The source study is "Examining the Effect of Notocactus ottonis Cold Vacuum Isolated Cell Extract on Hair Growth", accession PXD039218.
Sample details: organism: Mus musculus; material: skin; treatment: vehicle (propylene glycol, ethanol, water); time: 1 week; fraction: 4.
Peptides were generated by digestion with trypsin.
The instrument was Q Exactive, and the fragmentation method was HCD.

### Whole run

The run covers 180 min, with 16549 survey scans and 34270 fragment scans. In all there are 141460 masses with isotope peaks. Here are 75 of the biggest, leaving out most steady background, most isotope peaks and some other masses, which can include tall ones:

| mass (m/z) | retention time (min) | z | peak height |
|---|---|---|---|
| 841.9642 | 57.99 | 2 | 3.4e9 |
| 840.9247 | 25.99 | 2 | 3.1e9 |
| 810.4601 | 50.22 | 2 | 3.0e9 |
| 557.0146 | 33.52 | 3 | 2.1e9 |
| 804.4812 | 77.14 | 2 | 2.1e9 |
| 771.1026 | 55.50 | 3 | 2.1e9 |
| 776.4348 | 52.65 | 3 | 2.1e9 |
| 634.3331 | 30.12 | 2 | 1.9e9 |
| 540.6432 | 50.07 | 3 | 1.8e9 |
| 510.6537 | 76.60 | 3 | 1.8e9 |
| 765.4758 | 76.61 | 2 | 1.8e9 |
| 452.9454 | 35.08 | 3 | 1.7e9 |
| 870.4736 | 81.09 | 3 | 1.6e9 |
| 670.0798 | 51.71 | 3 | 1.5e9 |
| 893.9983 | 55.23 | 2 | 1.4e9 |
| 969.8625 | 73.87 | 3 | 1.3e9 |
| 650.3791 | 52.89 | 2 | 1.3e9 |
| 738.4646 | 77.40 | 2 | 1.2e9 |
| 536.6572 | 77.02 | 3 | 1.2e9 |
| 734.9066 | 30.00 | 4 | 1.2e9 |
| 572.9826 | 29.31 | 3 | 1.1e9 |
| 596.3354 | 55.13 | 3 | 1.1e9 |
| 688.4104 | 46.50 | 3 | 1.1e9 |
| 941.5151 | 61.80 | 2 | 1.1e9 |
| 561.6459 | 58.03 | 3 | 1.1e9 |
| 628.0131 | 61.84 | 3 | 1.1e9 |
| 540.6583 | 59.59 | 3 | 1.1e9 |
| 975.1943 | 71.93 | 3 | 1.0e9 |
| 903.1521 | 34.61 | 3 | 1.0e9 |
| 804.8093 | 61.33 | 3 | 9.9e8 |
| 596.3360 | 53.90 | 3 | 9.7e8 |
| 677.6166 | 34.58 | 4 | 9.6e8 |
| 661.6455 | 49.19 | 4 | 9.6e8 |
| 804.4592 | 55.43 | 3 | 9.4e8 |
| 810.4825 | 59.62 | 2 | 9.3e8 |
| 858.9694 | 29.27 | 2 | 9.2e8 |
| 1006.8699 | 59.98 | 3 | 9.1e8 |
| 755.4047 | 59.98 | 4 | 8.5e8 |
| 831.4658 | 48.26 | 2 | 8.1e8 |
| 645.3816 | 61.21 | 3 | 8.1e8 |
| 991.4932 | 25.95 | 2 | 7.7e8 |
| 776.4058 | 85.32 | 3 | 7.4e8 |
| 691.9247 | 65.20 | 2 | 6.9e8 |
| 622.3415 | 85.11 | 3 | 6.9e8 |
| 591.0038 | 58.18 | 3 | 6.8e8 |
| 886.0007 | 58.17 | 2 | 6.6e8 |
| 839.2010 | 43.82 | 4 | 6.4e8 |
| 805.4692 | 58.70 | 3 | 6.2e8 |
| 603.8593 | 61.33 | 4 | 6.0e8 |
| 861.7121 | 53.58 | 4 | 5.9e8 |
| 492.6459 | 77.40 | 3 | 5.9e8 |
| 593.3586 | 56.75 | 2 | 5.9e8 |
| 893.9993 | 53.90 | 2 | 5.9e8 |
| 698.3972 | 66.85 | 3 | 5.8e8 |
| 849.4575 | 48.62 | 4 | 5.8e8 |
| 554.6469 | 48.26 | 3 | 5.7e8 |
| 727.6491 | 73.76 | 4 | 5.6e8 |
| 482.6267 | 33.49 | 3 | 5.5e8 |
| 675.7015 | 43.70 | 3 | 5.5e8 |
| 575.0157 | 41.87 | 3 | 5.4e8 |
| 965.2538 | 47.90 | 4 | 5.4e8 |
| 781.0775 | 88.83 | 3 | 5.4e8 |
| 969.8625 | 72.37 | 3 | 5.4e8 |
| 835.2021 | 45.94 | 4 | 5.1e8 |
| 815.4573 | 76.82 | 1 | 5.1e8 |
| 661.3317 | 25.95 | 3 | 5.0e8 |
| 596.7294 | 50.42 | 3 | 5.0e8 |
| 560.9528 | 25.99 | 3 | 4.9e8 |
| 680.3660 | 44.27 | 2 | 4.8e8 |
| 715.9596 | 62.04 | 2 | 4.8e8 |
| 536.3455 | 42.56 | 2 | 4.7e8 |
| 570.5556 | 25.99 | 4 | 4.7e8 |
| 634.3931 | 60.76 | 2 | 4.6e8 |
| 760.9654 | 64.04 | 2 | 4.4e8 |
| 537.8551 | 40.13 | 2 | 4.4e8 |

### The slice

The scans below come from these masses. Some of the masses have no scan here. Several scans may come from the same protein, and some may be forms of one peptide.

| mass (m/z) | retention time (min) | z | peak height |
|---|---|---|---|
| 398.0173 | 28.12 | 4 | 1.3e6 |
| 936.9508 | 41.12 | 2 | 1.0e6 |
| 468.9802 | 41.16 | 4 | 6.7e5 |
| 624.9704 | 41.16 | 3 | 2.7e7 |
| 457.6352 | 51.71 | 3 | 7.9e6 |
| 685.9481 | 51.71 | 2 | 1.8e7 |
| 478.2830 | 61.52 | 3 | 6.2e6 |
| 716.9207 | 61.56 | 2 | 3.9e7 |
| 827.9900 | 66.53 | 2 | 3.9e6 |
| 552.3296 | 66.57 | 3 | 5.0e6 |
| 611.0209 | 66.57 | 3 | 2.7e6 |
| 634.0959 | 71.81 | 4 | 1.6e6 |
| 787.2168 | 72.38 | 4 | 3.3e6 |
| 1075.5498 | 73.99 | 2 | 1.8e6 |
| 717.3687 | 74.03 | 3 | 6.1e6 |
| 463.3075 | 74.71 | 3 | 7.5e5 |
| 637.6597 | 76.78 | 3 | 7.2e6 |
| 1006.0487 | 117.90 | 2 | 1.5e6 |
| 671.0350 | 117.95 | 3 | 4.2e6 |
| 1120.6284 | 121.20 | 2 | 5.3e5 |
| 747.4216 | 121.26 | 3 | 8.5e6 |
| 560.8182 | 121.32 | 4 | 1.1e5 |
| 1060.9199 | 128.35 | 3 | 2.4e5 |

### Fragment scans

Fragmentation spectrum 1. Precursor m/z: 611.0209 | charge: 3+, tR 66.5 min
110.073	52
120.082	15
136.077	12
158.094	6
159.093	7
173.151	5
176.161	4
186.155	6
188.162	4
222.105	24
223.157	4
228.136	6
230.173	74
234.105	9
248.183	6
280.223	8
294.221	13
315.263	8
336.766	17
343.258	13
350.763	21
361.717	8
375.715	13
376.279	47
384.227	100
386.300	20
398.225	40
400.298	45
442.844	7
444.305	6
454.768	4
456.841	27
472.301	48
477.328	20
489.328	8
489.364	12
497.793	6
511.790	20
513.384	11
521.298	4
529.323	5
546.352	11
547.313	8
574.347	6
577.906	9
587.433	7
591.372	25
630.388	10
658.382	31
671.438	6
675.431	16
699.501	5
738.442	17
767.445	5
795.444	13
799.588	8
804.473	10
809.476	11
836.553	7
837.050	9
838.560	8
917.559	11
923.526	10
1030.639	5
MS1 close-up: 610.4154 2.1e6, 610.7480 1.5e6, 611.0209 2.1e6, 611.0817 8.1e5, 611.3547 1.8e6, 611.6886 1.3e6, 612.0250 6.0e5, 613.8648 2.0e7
Leading candidate: [+229.1629]-IEWHLNAFNTK[+229.1629] (confidence 99%)
Matched peaks:
ion	m/z
imm H	110.07
imm F	120.08
imm W	159.09
LN internal	228.14
cleaved tag	230.17
a1	315.26
b1	343.26
y1	376.28
b4^2	398.23
a2	444.31
b5^2	454.77
b2	472.30
y2	477.33
b6^2	511.79
b7^2	547.31
y3-17	574.35
y3	591.37
a3	630.39
b3	658.38
y4	738.44
a4	767.45
b4	795.44
y5	809.48
y6	923.53
Probable co-eluting peptide: [+229.1629]-K[+229.1629]LVILEGELK[+229.1629] (3+, m/z 610.41): y2 489.36, y4 675.43, b3 799.59, y5 804.47, y6 917.56, y7 1030.64

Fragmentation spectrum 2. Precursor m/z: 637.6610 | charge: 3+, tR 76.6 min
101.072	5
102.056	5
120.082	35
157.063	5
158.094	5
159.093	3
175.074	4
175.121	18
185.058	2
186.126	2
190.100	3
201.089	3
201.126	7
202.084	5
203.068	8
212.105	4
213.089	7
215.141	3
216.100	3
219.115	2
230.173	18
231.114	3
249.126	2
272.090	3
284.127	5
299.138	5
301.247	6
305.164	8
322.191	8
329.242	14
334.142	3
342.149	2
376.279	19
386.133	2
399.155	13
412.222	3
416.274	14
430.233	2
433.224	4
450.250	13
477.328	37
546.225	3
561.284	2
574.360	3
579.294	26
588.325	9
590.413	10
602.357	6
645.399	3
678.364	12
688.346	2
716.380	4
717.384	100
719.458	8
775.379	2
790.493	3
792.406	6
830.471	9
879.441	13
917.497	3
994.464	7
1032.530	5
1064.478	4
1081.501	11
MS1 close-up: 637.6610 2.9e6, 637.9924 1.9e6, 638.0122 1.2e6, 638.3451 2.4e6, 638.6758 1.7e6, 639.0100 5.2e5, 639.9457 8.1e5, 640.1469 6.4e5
Leading candidate: [+229.1629]-VSWDISDSNVEQFR (confidence 99%)
Matched peaks:
ion	m/z
imm Q	101.07
imm E	102.06
imm F	120.08
y1-17	158.09
imm W	159.09
SD-28 internal	175.07
y1	175.12
SD-18 internal	185.06
IS internal	201.13
SN internal	202.08
SD internal	203.07
cleaved tag	230.17
a1	301.25
y2-17	305.16
y2	322.19
b1	329.24
b2	416.27
y3-17	433.22
y3	450.25
y4-18	561.28
a3	574.36
y4	579.29
b3	602.36
y5	678.36
b4	717.38
y6-17	775.38
y6	792.41
b5	830.47
y7	879.44
b6	917.50
y8	994.46
b7	1032.53
y9-17	1064.48
y9	1081.50

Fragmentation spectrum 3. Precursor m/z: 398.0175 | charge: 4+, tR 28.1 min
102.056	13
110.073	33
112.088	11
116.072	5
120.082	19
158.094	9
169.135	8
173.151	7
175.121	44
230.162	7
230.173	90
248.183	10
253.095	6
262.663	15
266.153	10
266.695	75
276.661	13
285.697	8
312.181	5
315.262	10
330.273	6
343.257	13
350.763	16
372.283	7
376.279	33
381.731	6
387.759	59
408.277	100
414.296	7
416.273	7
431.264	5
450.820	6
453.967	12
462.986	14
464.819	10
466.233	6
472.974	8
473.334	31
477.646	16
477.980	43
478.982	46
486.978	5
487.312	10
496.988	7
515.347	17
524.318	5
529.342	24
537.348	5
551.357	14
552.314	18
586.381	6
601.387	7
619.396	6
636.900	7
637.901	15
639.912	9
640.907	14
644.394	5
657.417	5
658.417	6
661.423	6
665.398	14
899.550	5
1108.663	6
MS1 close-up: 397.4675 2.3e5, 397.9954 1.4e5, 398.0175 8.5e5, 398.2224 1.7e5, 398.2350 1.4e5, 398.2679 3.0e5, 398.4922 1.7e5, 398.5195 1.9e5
Leading candidate: [+229.1629]-IK[+229.1629]DLEK[+229.1629]R (confidence 60%); alternatively [+229.1629]-LK[+229.1629]DLEK[+229.1629]R (confidence 35%)
Matched peaks (best match):
ion	m/z
imm E	102.06
imm R-17	112.09
y1-17	158.09
y1	175.12
cleaved tag	230.17
y2^2	266.70
a1	315.26
b1	343.26
b2^2	350.76
y4^2	387.76
b3^2	408.28
y6^3	416.27
b4^2	464.82
b5^2	529.34
K[+229.1629]DL internal	586.38
y3-17	644.39
y3	661.42

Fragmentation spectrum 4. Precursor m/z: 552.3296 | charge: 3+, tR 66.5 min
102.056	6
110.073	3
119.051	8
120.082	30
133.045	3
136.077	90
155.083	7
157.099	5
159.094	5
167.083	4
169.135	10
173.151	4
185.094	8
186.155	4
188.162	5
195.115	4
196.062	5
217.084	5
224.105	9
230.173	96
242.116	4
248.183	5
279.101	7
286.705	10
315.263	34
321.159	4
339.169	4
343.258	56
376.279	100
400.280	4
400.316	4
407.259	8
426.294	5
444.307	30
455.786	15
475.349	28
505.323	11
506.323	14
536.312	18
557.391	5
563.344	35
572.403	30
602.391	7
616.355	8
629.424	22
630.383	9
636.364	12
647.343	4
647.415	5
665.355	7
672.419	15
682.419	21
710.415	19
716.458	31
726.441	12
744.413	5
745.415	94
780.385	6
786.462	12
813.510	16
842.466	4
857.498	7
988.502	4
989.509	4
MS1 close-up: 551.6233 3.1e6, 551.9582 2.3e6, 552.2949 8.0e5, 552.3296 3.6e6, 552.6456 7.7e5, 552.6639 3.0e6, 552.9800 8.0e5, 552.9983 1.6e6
Leading candidate: [+229.1629]-ITWDPPSGPVK[+229.1629] (confidence 99%)
Matched peaks:
ion	m/z
GP internal	155.08
PS-28 internal	157.10
imm W	159.09
PS-18 internal	167.08
PS internal	185.09
PP internal	195.12
PSG-18 internal	224.11
cleaved tag	230.17
PSG internal	242.12
y3^2	286.71
a1	315.26
PPSG internal	339.17
b1	343.26
y1	376.28
y6^2	407.26
b2-18	426.29
b2	444.31
y7^2	455.79
y2	475.35
y3	572.40
a3	602.39
y4	629.42
b3	630.38
y5	716.46
b4	745.42
y6	813.51
b5	842.47
Probable co-eluting peptide: [+229.1629]-IYGFYDEC[+57.0215]K[+229.1629] (3+, m/z 551.62): b2 506.32, y2 536.31, b3 563.34, y3 665.36, b4 710.42, y4 780.39, b6 988.50

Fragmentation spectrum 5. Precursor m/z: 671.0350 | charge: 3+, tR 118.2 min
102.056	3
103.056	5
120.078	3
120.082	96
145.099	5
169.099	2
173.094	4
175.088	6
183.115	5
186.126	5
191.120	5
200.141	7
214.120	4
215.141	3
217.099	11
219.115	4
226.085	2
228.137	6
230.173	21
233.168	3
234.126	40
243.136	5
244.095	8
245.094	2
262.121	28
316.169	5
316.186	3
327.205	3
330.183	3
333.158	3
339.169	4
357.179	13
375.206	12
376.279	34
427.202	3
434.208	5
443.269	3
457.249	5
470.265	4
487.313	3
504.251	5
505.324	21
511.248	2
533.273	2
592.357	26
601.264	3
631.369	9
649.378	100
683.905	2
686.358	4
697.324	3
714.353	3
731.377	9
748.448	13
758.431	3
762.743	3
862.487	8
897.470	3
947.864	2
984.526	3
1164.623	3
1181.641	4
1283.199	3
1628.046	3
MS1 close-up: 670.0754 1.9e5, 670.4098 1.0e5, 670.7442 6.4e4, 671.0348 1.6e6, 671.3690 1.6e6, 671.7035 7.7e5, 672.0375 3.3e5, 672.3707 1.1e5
Leading candidate: NFLENLVTAFNVGSEK[+229.1629] (confidence 99%)
Matched peaks:
ion	m/z
imm E	102.06
imm F	120.08
TA-28 internal	145.10
TA internal	173.09
NV-28 internal	186.13
AF-28 internal	191.12
NL-28 internal	200.14
NV internal	214.12
LE-28 internal	215.14
AF internal	219.12
EN-18 internal	226.09
NL internal	228.14
cleaved tag	230.17
a2	234.13
LE internal	243.14
EN internal	244.10
b2-17	245.09
b2	262.12
y4-18^2	316.19
NLV internal	327.21
AFN internal	333.16
LEN-18 internal	339.17
LEN internal	357.18
b3	375.21
y1	376.28
TAFN internal	434.21
LENL internal	470.27
y2-18	487.31
b4	504.25
y2	505.32
y3	592.36
b5-17	601.26
y4-18	631.37
y4	649.38
b6-17	714.35
b6	731.38
y5	748.45
y6	862.49
b9-18	984.53
y9-17	1164.62
y9	1181.64

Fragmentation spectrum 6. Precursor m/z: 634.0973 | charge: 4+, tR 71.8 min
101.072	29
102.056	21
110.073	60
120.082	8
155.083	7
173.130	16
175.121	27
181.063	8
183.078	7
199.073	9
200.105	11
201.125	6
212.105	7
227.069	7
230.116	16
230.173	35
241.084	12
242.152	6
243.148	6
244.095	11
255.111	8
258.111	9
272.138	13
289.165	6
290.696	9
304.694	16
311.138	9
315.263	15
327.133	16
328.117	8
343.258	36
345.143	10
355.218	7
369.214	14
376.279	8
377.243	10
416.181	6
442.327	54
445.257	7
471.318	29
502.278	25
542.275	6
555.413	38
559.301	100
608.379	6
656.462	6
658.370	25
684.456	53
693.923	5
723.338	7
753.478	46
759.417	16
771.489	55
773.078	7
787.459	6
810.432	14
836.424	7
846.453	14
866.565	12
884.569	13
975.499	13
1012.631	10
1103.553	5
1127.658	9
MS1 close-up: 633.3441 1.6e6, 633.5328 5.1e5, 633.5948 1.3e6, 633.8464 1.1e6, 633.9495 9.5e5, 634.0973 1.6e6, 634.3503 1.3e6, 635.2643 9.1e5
Leading candidate: [+229.1629]-IVLESLQDTQAQESTVGGGVNR with an M+3 precursor (confidence 99%)
Matched peaks:
ion	m/z
imm Q	101.07
imm E	102.06
SL-28 internal	173.13
y1	175.12
QA internal	200.11
SL internal	201.13
TQ-18 internal	212.11
TQ internal	230.12
cleaved tag	230.17
LQ internal	242.15
QD internal	244.10
QE internal	258.11
y2-17	272.14
y2	289.17
a1	315.26
QDT-18 internal	327.13
b1	343.26
QDT internal	345.14
DTQA internal	416.18
b2	442.33
y4	445.26
y5	502.28
y6-17	542.28
b3	555.41
y6	559.30
a4	656.46
y7	658.37
b4	684.46
b5-18	753.48
y8	759.42
b5	771.49
y9	846.45
b6-18	866.57
b6	884.57
y10	975.50
b7	1012.63
y11	1103.55
b8	1127.66

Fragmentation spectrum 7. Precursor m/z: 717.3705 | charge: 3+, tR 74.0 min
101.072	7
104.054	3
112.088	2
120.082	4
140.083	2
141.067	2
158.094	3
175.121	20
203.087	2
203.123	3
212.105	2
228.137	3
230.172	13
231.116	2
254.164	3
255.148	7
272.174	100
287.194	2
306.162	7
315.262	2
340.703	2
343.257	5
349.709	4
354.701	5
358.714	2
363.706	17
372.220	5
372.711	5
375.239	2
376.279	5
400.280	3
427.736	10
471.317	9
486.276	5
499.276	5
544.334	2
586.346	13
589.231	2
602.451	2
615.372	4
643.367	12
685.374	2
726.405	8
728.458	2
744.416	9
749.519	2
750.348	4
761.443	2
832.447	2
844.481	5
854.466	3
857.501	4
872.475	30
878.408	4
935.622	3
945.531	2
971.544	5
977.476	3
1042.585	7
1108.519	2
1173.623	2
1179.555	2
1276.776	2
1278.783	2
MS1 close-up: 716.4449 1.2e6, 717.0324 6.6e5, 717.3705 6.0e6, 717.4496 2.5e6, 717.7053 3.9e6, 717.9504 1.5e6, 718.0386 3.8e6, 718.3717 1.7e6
Leading candidate: [+229.1629]-IGADGTQVAMVQFTDDPR (confidence 99%)
Matched peaks:
ion	m/z
imm Q	101.07
imm M	104.05
imm R-17	112.09
imm F	120.08
y1-17	158.09
y1	175.12
AM internal	203.09
MV-28 internal	203.12
QV internal	228.14
cleaved tag	230.17
MV internal	231.12
y2-18	254.16
y2-17	255.15
y2	272.17
a1	315.26
b1	343.26
b2	400.28
b3	471.32
b4	586.35
a5	615.37
b5	643.37
b6-18	726.41
b6	744.42
y6	750.35
a7	844.48
b7-18	854.47
b7	872.48
y7	878.41
b8	971.54
y8	977.48
b9	1042.59
y9	1108.52
b10	1173.62
y10	1179.56

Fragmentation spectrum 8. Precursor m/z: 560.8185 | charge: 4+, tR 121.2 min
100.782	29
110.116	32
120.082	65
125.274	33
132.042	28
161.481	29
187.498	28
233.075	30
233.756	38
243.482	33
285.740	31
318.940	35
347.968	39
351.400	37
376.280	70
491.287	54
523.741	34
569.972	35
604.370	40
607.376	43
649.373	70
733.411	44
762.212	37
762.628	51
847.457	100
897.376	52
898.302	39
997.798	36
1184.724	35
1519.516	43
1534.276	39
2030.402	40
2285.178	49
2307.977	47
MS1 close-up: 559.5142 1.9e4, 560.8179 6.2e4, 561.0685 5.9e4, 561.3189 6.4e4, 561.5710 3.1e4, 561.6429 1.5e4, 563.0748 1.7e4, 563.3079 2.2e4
Against scan 5, this peptide measures about 229.16 Da heavier. The peaks in common include scan 5's y1 and y4. Shifted by that mass: scan 5's b2 to 491.29, b3 to 604.37, b4 to 733.41.
Leading candidate: [+229.1629]-NFLENLVTAFNVGSEK[+229.1629] (confidence 90%)
Matched peaks:
ion	m/z
imm F	120.08
y1	376.28
b2	491.29
b3	604.37
y4	649.37
b4	733.41
b5	847.46

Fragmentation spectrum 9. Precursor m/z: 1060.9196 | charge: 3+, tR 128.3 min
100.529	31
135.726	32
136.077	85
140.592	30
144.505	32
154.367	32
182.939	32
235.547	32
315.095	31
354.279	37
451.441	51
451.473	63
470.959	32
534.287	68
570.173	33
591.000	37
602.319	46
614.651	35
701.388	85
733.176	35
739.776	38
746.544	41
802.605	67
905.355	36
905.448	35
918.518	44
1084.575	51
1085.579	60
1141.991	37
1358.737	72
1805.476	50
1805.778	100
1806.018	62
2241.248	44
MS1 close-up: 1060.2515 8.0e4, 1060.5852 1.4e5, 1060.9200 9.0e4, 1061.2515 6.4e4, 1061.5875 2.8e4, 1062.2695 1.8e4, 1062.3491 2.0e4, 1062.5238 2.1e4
Leading candidate: [+229.1629]-WDAVPGATGYLILYAPLTEGLAGDEK[+229.1629] with an M+2 precursor (confidence 60%); alternatively something else (confidence 40%)
Matched peaks:
ion	m/z
imm Y	136.08
b3	602.32
b4	701.39
y7	918.52
b9	1084.58
b9 M+1	1085.58
y11	1358.74

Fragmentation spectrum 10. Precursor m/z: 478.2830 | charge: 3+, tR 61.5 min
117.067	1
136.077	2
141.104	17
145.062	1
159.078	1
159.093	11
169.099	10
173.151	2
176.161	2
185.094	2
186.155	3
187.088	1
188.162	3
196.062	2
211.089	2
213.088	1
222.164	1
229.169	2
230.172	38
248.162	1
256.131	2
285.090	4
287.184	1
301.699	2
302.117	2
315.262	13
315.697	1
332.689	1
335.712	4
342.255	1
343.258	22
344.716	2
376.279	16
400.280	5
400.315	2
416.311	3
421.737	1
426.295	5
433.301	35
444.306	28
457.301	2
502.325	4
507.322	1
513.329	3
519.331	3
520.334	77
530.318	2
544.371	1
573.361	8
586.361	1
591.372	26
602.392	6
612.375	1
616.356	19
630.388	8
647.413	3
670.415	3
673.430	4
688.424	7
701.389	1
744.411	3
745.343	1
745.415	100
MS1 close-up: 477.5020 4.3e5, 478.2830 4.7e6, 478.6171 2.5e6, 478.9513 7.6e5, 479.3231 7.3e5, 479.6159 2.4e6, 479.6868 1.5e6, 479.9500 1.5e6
Leading candidate: [+229.1629]-LTWDPASGK[+229.1629] (confidence 99%)
Matched peaks:
ion	m/z
SG-28 internal	117.07
PA-28 internal	141.10
SG internal	145.06
AS internal	159.08
imm W	159.09
PA internal	169.10
DP-28 internal	185.09
DP internal	213.09
cleaved tag	230.17
PAS internal	256.13
y4-18^2	287.18
WD internal	302.12
a1	315.26
y5-18^2	335.71
b1	343.26
y5^2	344.72
y1	376.28
a2	416.31
b2-18	426.30
y2	433.30
b2	444.31
y3-18	502.33
y3	520.33
y4-18	573.36
y4	591.37
a3	602.39
b3-18	612.38
b3	630.39
y5-18	670.42
y5	688.42
b4	745.42

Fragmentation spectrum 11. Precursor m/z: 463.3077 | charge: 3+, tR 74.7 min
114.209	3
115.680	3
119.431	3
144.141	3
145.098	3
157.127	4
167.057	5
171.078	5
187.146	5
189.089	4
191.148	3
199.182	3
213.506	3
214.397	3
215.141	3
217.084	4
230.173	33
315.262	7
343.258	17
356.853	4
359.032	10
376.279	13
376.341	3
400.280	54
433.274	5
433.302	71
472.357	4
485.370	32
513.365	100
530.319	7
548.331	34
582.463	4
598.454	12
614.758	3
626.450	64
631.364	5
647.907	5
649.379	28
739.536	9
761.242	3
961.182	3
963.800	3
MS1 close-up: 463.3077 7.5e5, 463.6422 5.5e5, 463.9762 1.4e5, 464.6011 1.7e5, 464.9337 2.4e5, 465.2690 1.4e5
Leading candidate: [+229.1629]-IGILITDGK[+229.1629] (confidence 98%)
Matched peaks:
ion	m/z
IT-28 internal	187.15
TD-28 internal	189.09
IT internal	215.14
TD internal	217.08
cleaved tag	230.17
a1	315.26
b1	343.26
y1	376.28
b2	400.28
y2	433.30
a3	485.37
b3	513.37
y3-18	530.32
y3	548.33
a4	598.45
b4	626.45
y4-18	631.36
y4	649.38
b5	739.54

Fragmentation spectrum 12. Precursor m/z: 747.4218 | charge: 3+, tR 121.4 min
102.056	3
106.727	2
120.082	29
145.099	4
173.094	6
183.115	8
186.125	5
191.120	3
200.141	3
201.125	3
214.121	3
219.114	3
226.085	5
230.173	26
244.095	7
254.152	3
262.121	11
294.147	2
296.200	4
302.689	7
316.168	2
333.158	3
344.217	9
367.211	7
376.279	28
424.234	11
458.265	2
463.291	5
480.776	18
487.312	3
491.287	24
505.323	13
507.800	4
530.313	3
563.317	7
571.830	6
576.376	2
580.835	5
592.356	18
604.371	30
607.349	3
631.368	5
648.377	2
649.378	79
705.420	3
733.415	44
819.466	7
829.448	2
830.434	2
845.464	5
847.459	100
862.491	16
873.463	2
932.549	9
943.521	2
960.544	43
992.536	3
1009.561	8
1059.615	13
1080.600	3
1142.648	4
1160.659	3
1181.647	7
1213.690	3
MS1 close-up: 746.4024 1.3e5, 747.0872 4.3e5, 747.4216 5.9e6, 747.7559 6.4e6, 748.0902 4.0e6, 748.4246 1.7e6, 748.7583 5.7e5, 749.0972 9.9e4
The same neutral mass as scan 8, at another charge and at about the same time. The peaks in common include that scan's b2, b3, b4, b5, y1 and y4.
Leading candidate: [+229.1629]-NFLENLVTAFNVGSEK[+229.1629] (confidence 99%)
Matched peaks:
ion	m/z
imm E	102.06
imm F	120.08
TA-28 internal	145.10
TA internal	173.09
VT-18 internal	183.12
NV-28 internal	186.13
AF-28 internal	191.12
VT internal	201.13
NV internal	214.12
AF internal	219.11
EN-18 internal	226.09
cleaved tag	230.17
EN internal	244.10
FN internal	262.12
AFN internal	333.16
b1	344.22
y1	376.28
a2	463.29
y2-18	487.31
b2	491.29
y2	505.32
a3	576.38
y3	592.36
b3	604.37
y4-18	631.37
y4	649.38
a4	705.42
b4	733.42
a5	819.47
b5-18	829.45
b5-17	830.43
y6-17	845.46
b5	847.46
y6	862.49
a6	932.55
b6-17	943.52
b6	960.54
y7-17	992.54
y7	1009.56
b7	1059.62
y8	1080.60
b8-18	1142.65
b8	1160.66
y9	1181.65
b9-18	1213.69

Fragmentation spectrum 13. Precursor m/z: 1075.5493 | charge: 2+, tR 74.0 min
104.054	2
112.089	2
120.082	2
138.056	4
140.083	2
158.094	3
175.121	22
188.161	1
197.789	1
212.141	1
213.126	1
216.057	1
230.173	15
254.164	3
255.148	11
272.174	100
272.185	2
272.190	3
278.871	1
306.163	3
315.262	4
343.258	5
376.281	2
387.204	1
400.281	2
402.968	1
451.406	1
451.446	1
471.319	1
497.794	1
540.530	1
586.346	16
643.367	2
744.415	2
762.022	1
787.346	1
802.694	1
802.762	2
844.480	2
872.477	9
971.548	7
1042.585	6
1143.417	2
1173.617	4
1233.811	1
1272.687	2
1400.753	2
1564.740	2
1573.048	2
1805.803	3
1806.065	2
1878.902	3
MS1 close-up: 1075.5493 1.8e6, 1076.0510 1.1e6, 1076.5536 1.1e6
The same neutral mass as scan 7, at another charge and at about the same time. Shared peaks include that scan's b5, b6, b7, b8, b9, b10, y1 and y2.
Leading candidate: [+229.1629]-IGADGTQVAMVQFTDDPR (confidence 99%)
Matched peaks:
ion	m/z
imm M	104.05
imm R-17	112.09
imm F	120.08
y1-17	158.09
y1	175.12
cleaved tag	230.17
y2-18	254.16
y2-17	255.15
y2	272.17
a1	315.26
b1	343.26
y3	387.20
b2	400.28
b3	471.32
b4	586.35
b5	643.37
b6	744.42
a7	844.48
b7	872.48
b8	971.55
b9	1042.59
b10	1173.62
b11	1272.69
b12	1400.75

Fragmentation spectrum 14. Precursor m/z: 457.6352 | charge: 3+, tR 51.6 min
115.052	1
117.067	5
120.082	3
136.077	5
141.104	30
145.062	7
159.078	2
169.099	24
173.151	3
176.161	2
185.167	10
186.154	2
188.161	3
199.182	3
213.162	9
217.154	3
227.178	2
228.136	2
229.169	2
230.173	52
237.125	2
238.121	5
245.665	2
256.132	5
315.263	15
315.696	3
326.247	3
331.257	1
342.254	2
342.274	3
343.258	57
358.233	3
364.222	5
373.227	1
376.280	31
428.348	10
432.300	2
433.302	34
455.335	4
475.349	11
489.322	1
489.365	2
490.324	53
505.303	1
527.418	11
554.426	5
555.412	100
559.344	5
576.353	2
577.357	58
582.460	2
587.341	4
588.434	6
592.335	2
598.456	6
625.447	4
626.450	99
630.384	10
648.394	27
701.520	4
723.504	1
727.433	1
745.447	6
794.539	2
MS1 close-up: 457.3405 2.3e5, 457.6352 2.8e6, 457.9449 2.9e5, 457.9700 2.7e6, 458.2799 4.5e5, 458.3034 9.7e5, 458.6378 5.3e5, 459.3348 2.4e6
Leading candidate: [+229.1629]-LLVAPASGGK[+229.1629] (confidence 99%)
Matched peaks:
ion	m/z
GG internal	115.05
SG-28 internal	117.07
AP-28 internal	141.10
SG internal	145.06
AS internal	159.08
AP internal	169.10
LV-28 internal	185.17
LV internal	213.16
y2^2	217.15
cleaved tag	230.17
PAS-18 internal	238.12
y3^2	245.67
PAS internal	256.13
a1	315.26
y5-18^2	315.70
b1	343.26
y6-18^2	364.22
y6^2	373.23
y1	376.28
a2	428.35
y2	433.30
y3	490.32
a3	527.42
b3	555.41
y4-18	559.34
y4	577.36
a4	598.46
b4	626.45
y5-18	630.38
y5	648.39
b5	723.50
y6-18	727.43
y6	745.45
b6	794.54

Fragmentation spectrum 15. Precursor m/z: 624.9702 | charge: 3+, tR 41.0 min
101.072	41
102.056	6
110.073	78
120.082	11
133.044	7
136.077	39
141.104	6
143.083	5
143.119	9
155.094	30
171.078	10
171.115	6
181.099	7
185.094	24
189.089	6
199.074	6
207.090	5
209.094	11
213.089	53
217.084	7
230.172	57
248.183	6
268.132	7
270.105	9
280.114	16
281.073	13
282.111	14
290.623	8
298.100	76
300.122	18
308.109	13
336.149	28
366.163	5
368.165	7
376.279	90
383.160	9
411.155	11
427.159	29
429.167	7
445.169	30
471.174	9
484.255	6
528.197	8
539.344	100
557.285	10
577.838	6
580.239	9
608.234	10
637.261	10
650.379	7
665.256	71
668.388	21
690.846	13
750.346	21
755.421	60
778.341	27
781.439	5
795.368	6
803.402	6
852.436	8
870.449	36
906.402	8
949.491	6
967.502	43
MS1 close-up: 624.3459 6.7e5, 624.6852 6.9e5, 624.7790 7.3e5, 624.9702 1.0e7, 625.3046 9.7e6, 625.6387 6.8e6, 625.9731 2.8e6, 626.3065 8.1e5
Leading candidate: HC[+57.0215]FYGLQPDSEYK[+229.1629] (confidence 99%)
Matched peaks:
ion	m/z
imm Q	101.07
imm E	102.06
imm H	110.07
imm F	120.08
imm C(cam)	133.04
imm Y	136.08
GL-28 internal	143.12
GL internal	171.12
PD-28 internal	185.09
SE-28 internal	189.09
SE-18 internal	199.07
PD internal	213.09
SE internal	217.08
cleaved tag	230.17
a2	270.11
C[+57.0215]F-28 internal	280.11
PDS-18 internal	282.11
b2	298.10
PDS internal	300.12
C[+57.0215]F internal	308.11
FYG internal	368.17
y1	376.28
b3-18	427.16
PDSE internal	429.17
b3	445.17
C[+57.0215]FY internal	471.17
y6^2	484.26
C[+57.0215]FYG internal	528.20
y2	539.34
a4	580.24
b4	608.23
a5	637.26
y3-18	650.38
b5	665.26
y3	668.39
a6	750.35
y4	755.42
b6	778.34
y5-18	852.44
y5	870.45
b7	906.40
y6-18	949.49
y6	967.50

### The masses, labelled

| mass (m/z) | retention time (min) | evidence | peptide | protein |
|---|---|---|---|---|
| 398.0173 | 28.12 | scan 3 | [+229.1629]-IK[+229.1629]DLEK[+229.1629]R (I or L uncertain) | Col14a1 |
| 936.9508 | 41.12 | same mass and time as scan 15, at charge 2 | HC[+57.0215]FYGLQPDSEYK[+229.1629] | Col14a1 |
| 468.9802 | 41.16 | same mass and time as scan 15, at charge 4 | HC[+57.0215]FYGLQPDSEYK[+229.1629] | Col14a1 |
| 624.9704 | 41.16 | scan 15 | HC[+57.0215]FYGLQPDSEYK[+229.1629] | Col14a1 |
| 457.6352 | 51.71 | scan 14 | [+229.1629]-LLVAPASGGK[+229.1629] | Col14a1 |
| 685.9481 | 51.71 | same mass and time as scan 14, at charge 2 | [+229.1629]-LLVAPASGGK[+229.1629] | Col14a1 |
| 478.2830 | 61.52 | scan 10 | [+229.1629]-LTWDPASGK[+229.1629] | Col14a1 |
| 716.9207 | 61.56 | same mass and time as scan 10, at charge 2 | [+229.1629]-LTWDPASGK[+229.1629] | Col14a1 |
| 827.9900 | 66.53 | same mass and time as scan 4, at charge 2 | [+229.1629]-ITWDPPSGPVK[+229.1629] | Col14a1 |
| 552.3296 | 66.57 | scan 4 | [+229.1629]-ITWDPPSGPVK[+229.1629] | Col14a1 |
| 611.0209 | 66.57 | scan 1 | [+229.1629]-IEWHLNAFNTK[+229.1629] | Col14a1 |
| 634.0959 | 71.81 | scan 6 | [+229.1629]-IVLESLQDTQAQESTVGGGVNR with an M+3 precursor | Col14a1 |
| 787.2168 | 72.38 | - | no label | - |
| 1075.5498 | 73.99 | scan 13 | [+229.1629]-IGADGTQVAMVQFTDDPR | Col14a1 |
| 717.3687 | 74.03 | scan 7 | [+229.1629]-IGADGTQVAMVQFTDDPR | Col14a1 |
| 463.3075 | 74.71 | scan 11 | [+229.1629]-IGILITDGK[+229.1629] | Col14a1 |
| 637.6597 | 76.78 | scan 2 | [+229.1629]-VSWDISDSNVEQFR | Col14a1 |
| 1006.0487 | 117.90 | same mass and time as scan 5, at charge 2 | NFLENLVTAFNVGSEK[+229.1629] | Col14a1 |
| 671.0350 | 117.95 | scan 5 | NFLENLVTAFNVGSEK[+229.1629] | Col14a1 |
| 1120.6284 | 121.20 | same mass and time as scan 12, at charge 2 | [+229.1629]-NFLENLVTAFNVGSEK[+229.1629] | Col14a1 |
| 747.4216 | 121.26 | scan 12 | [+229.1629]-NFLENLVTAFNVGSEK[+229.1629] | Col14a1 |
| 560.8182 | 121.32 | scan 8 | [+229.1629]-NFLENLVTAFNVGSEK[+229.1629] | Col14a1 |
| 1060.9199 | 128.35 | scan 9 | [+229.1629]-WDAVPGATGYLILYAPLTEGLAGDEK[+229.1629] with an M+2 precursor (uncertain) | Col14a1, if the peptide is right |

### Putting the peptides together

- Scans 1, 2, 3, 4, 5, 6, 7, 8, 10, 11, 12, 13, 14 and 15: 11 peptides of Collagen alpha-1(XIV) chain (Col14a1, Q80X19, Mus musculus). These scans cover residues 62-71, 117-123, 180-195, 209-219, 263-271, 554-562, 754-767, 848-858, 951-985 and 1066-1083 of its 1797 residues. Scan 9 may belong here too.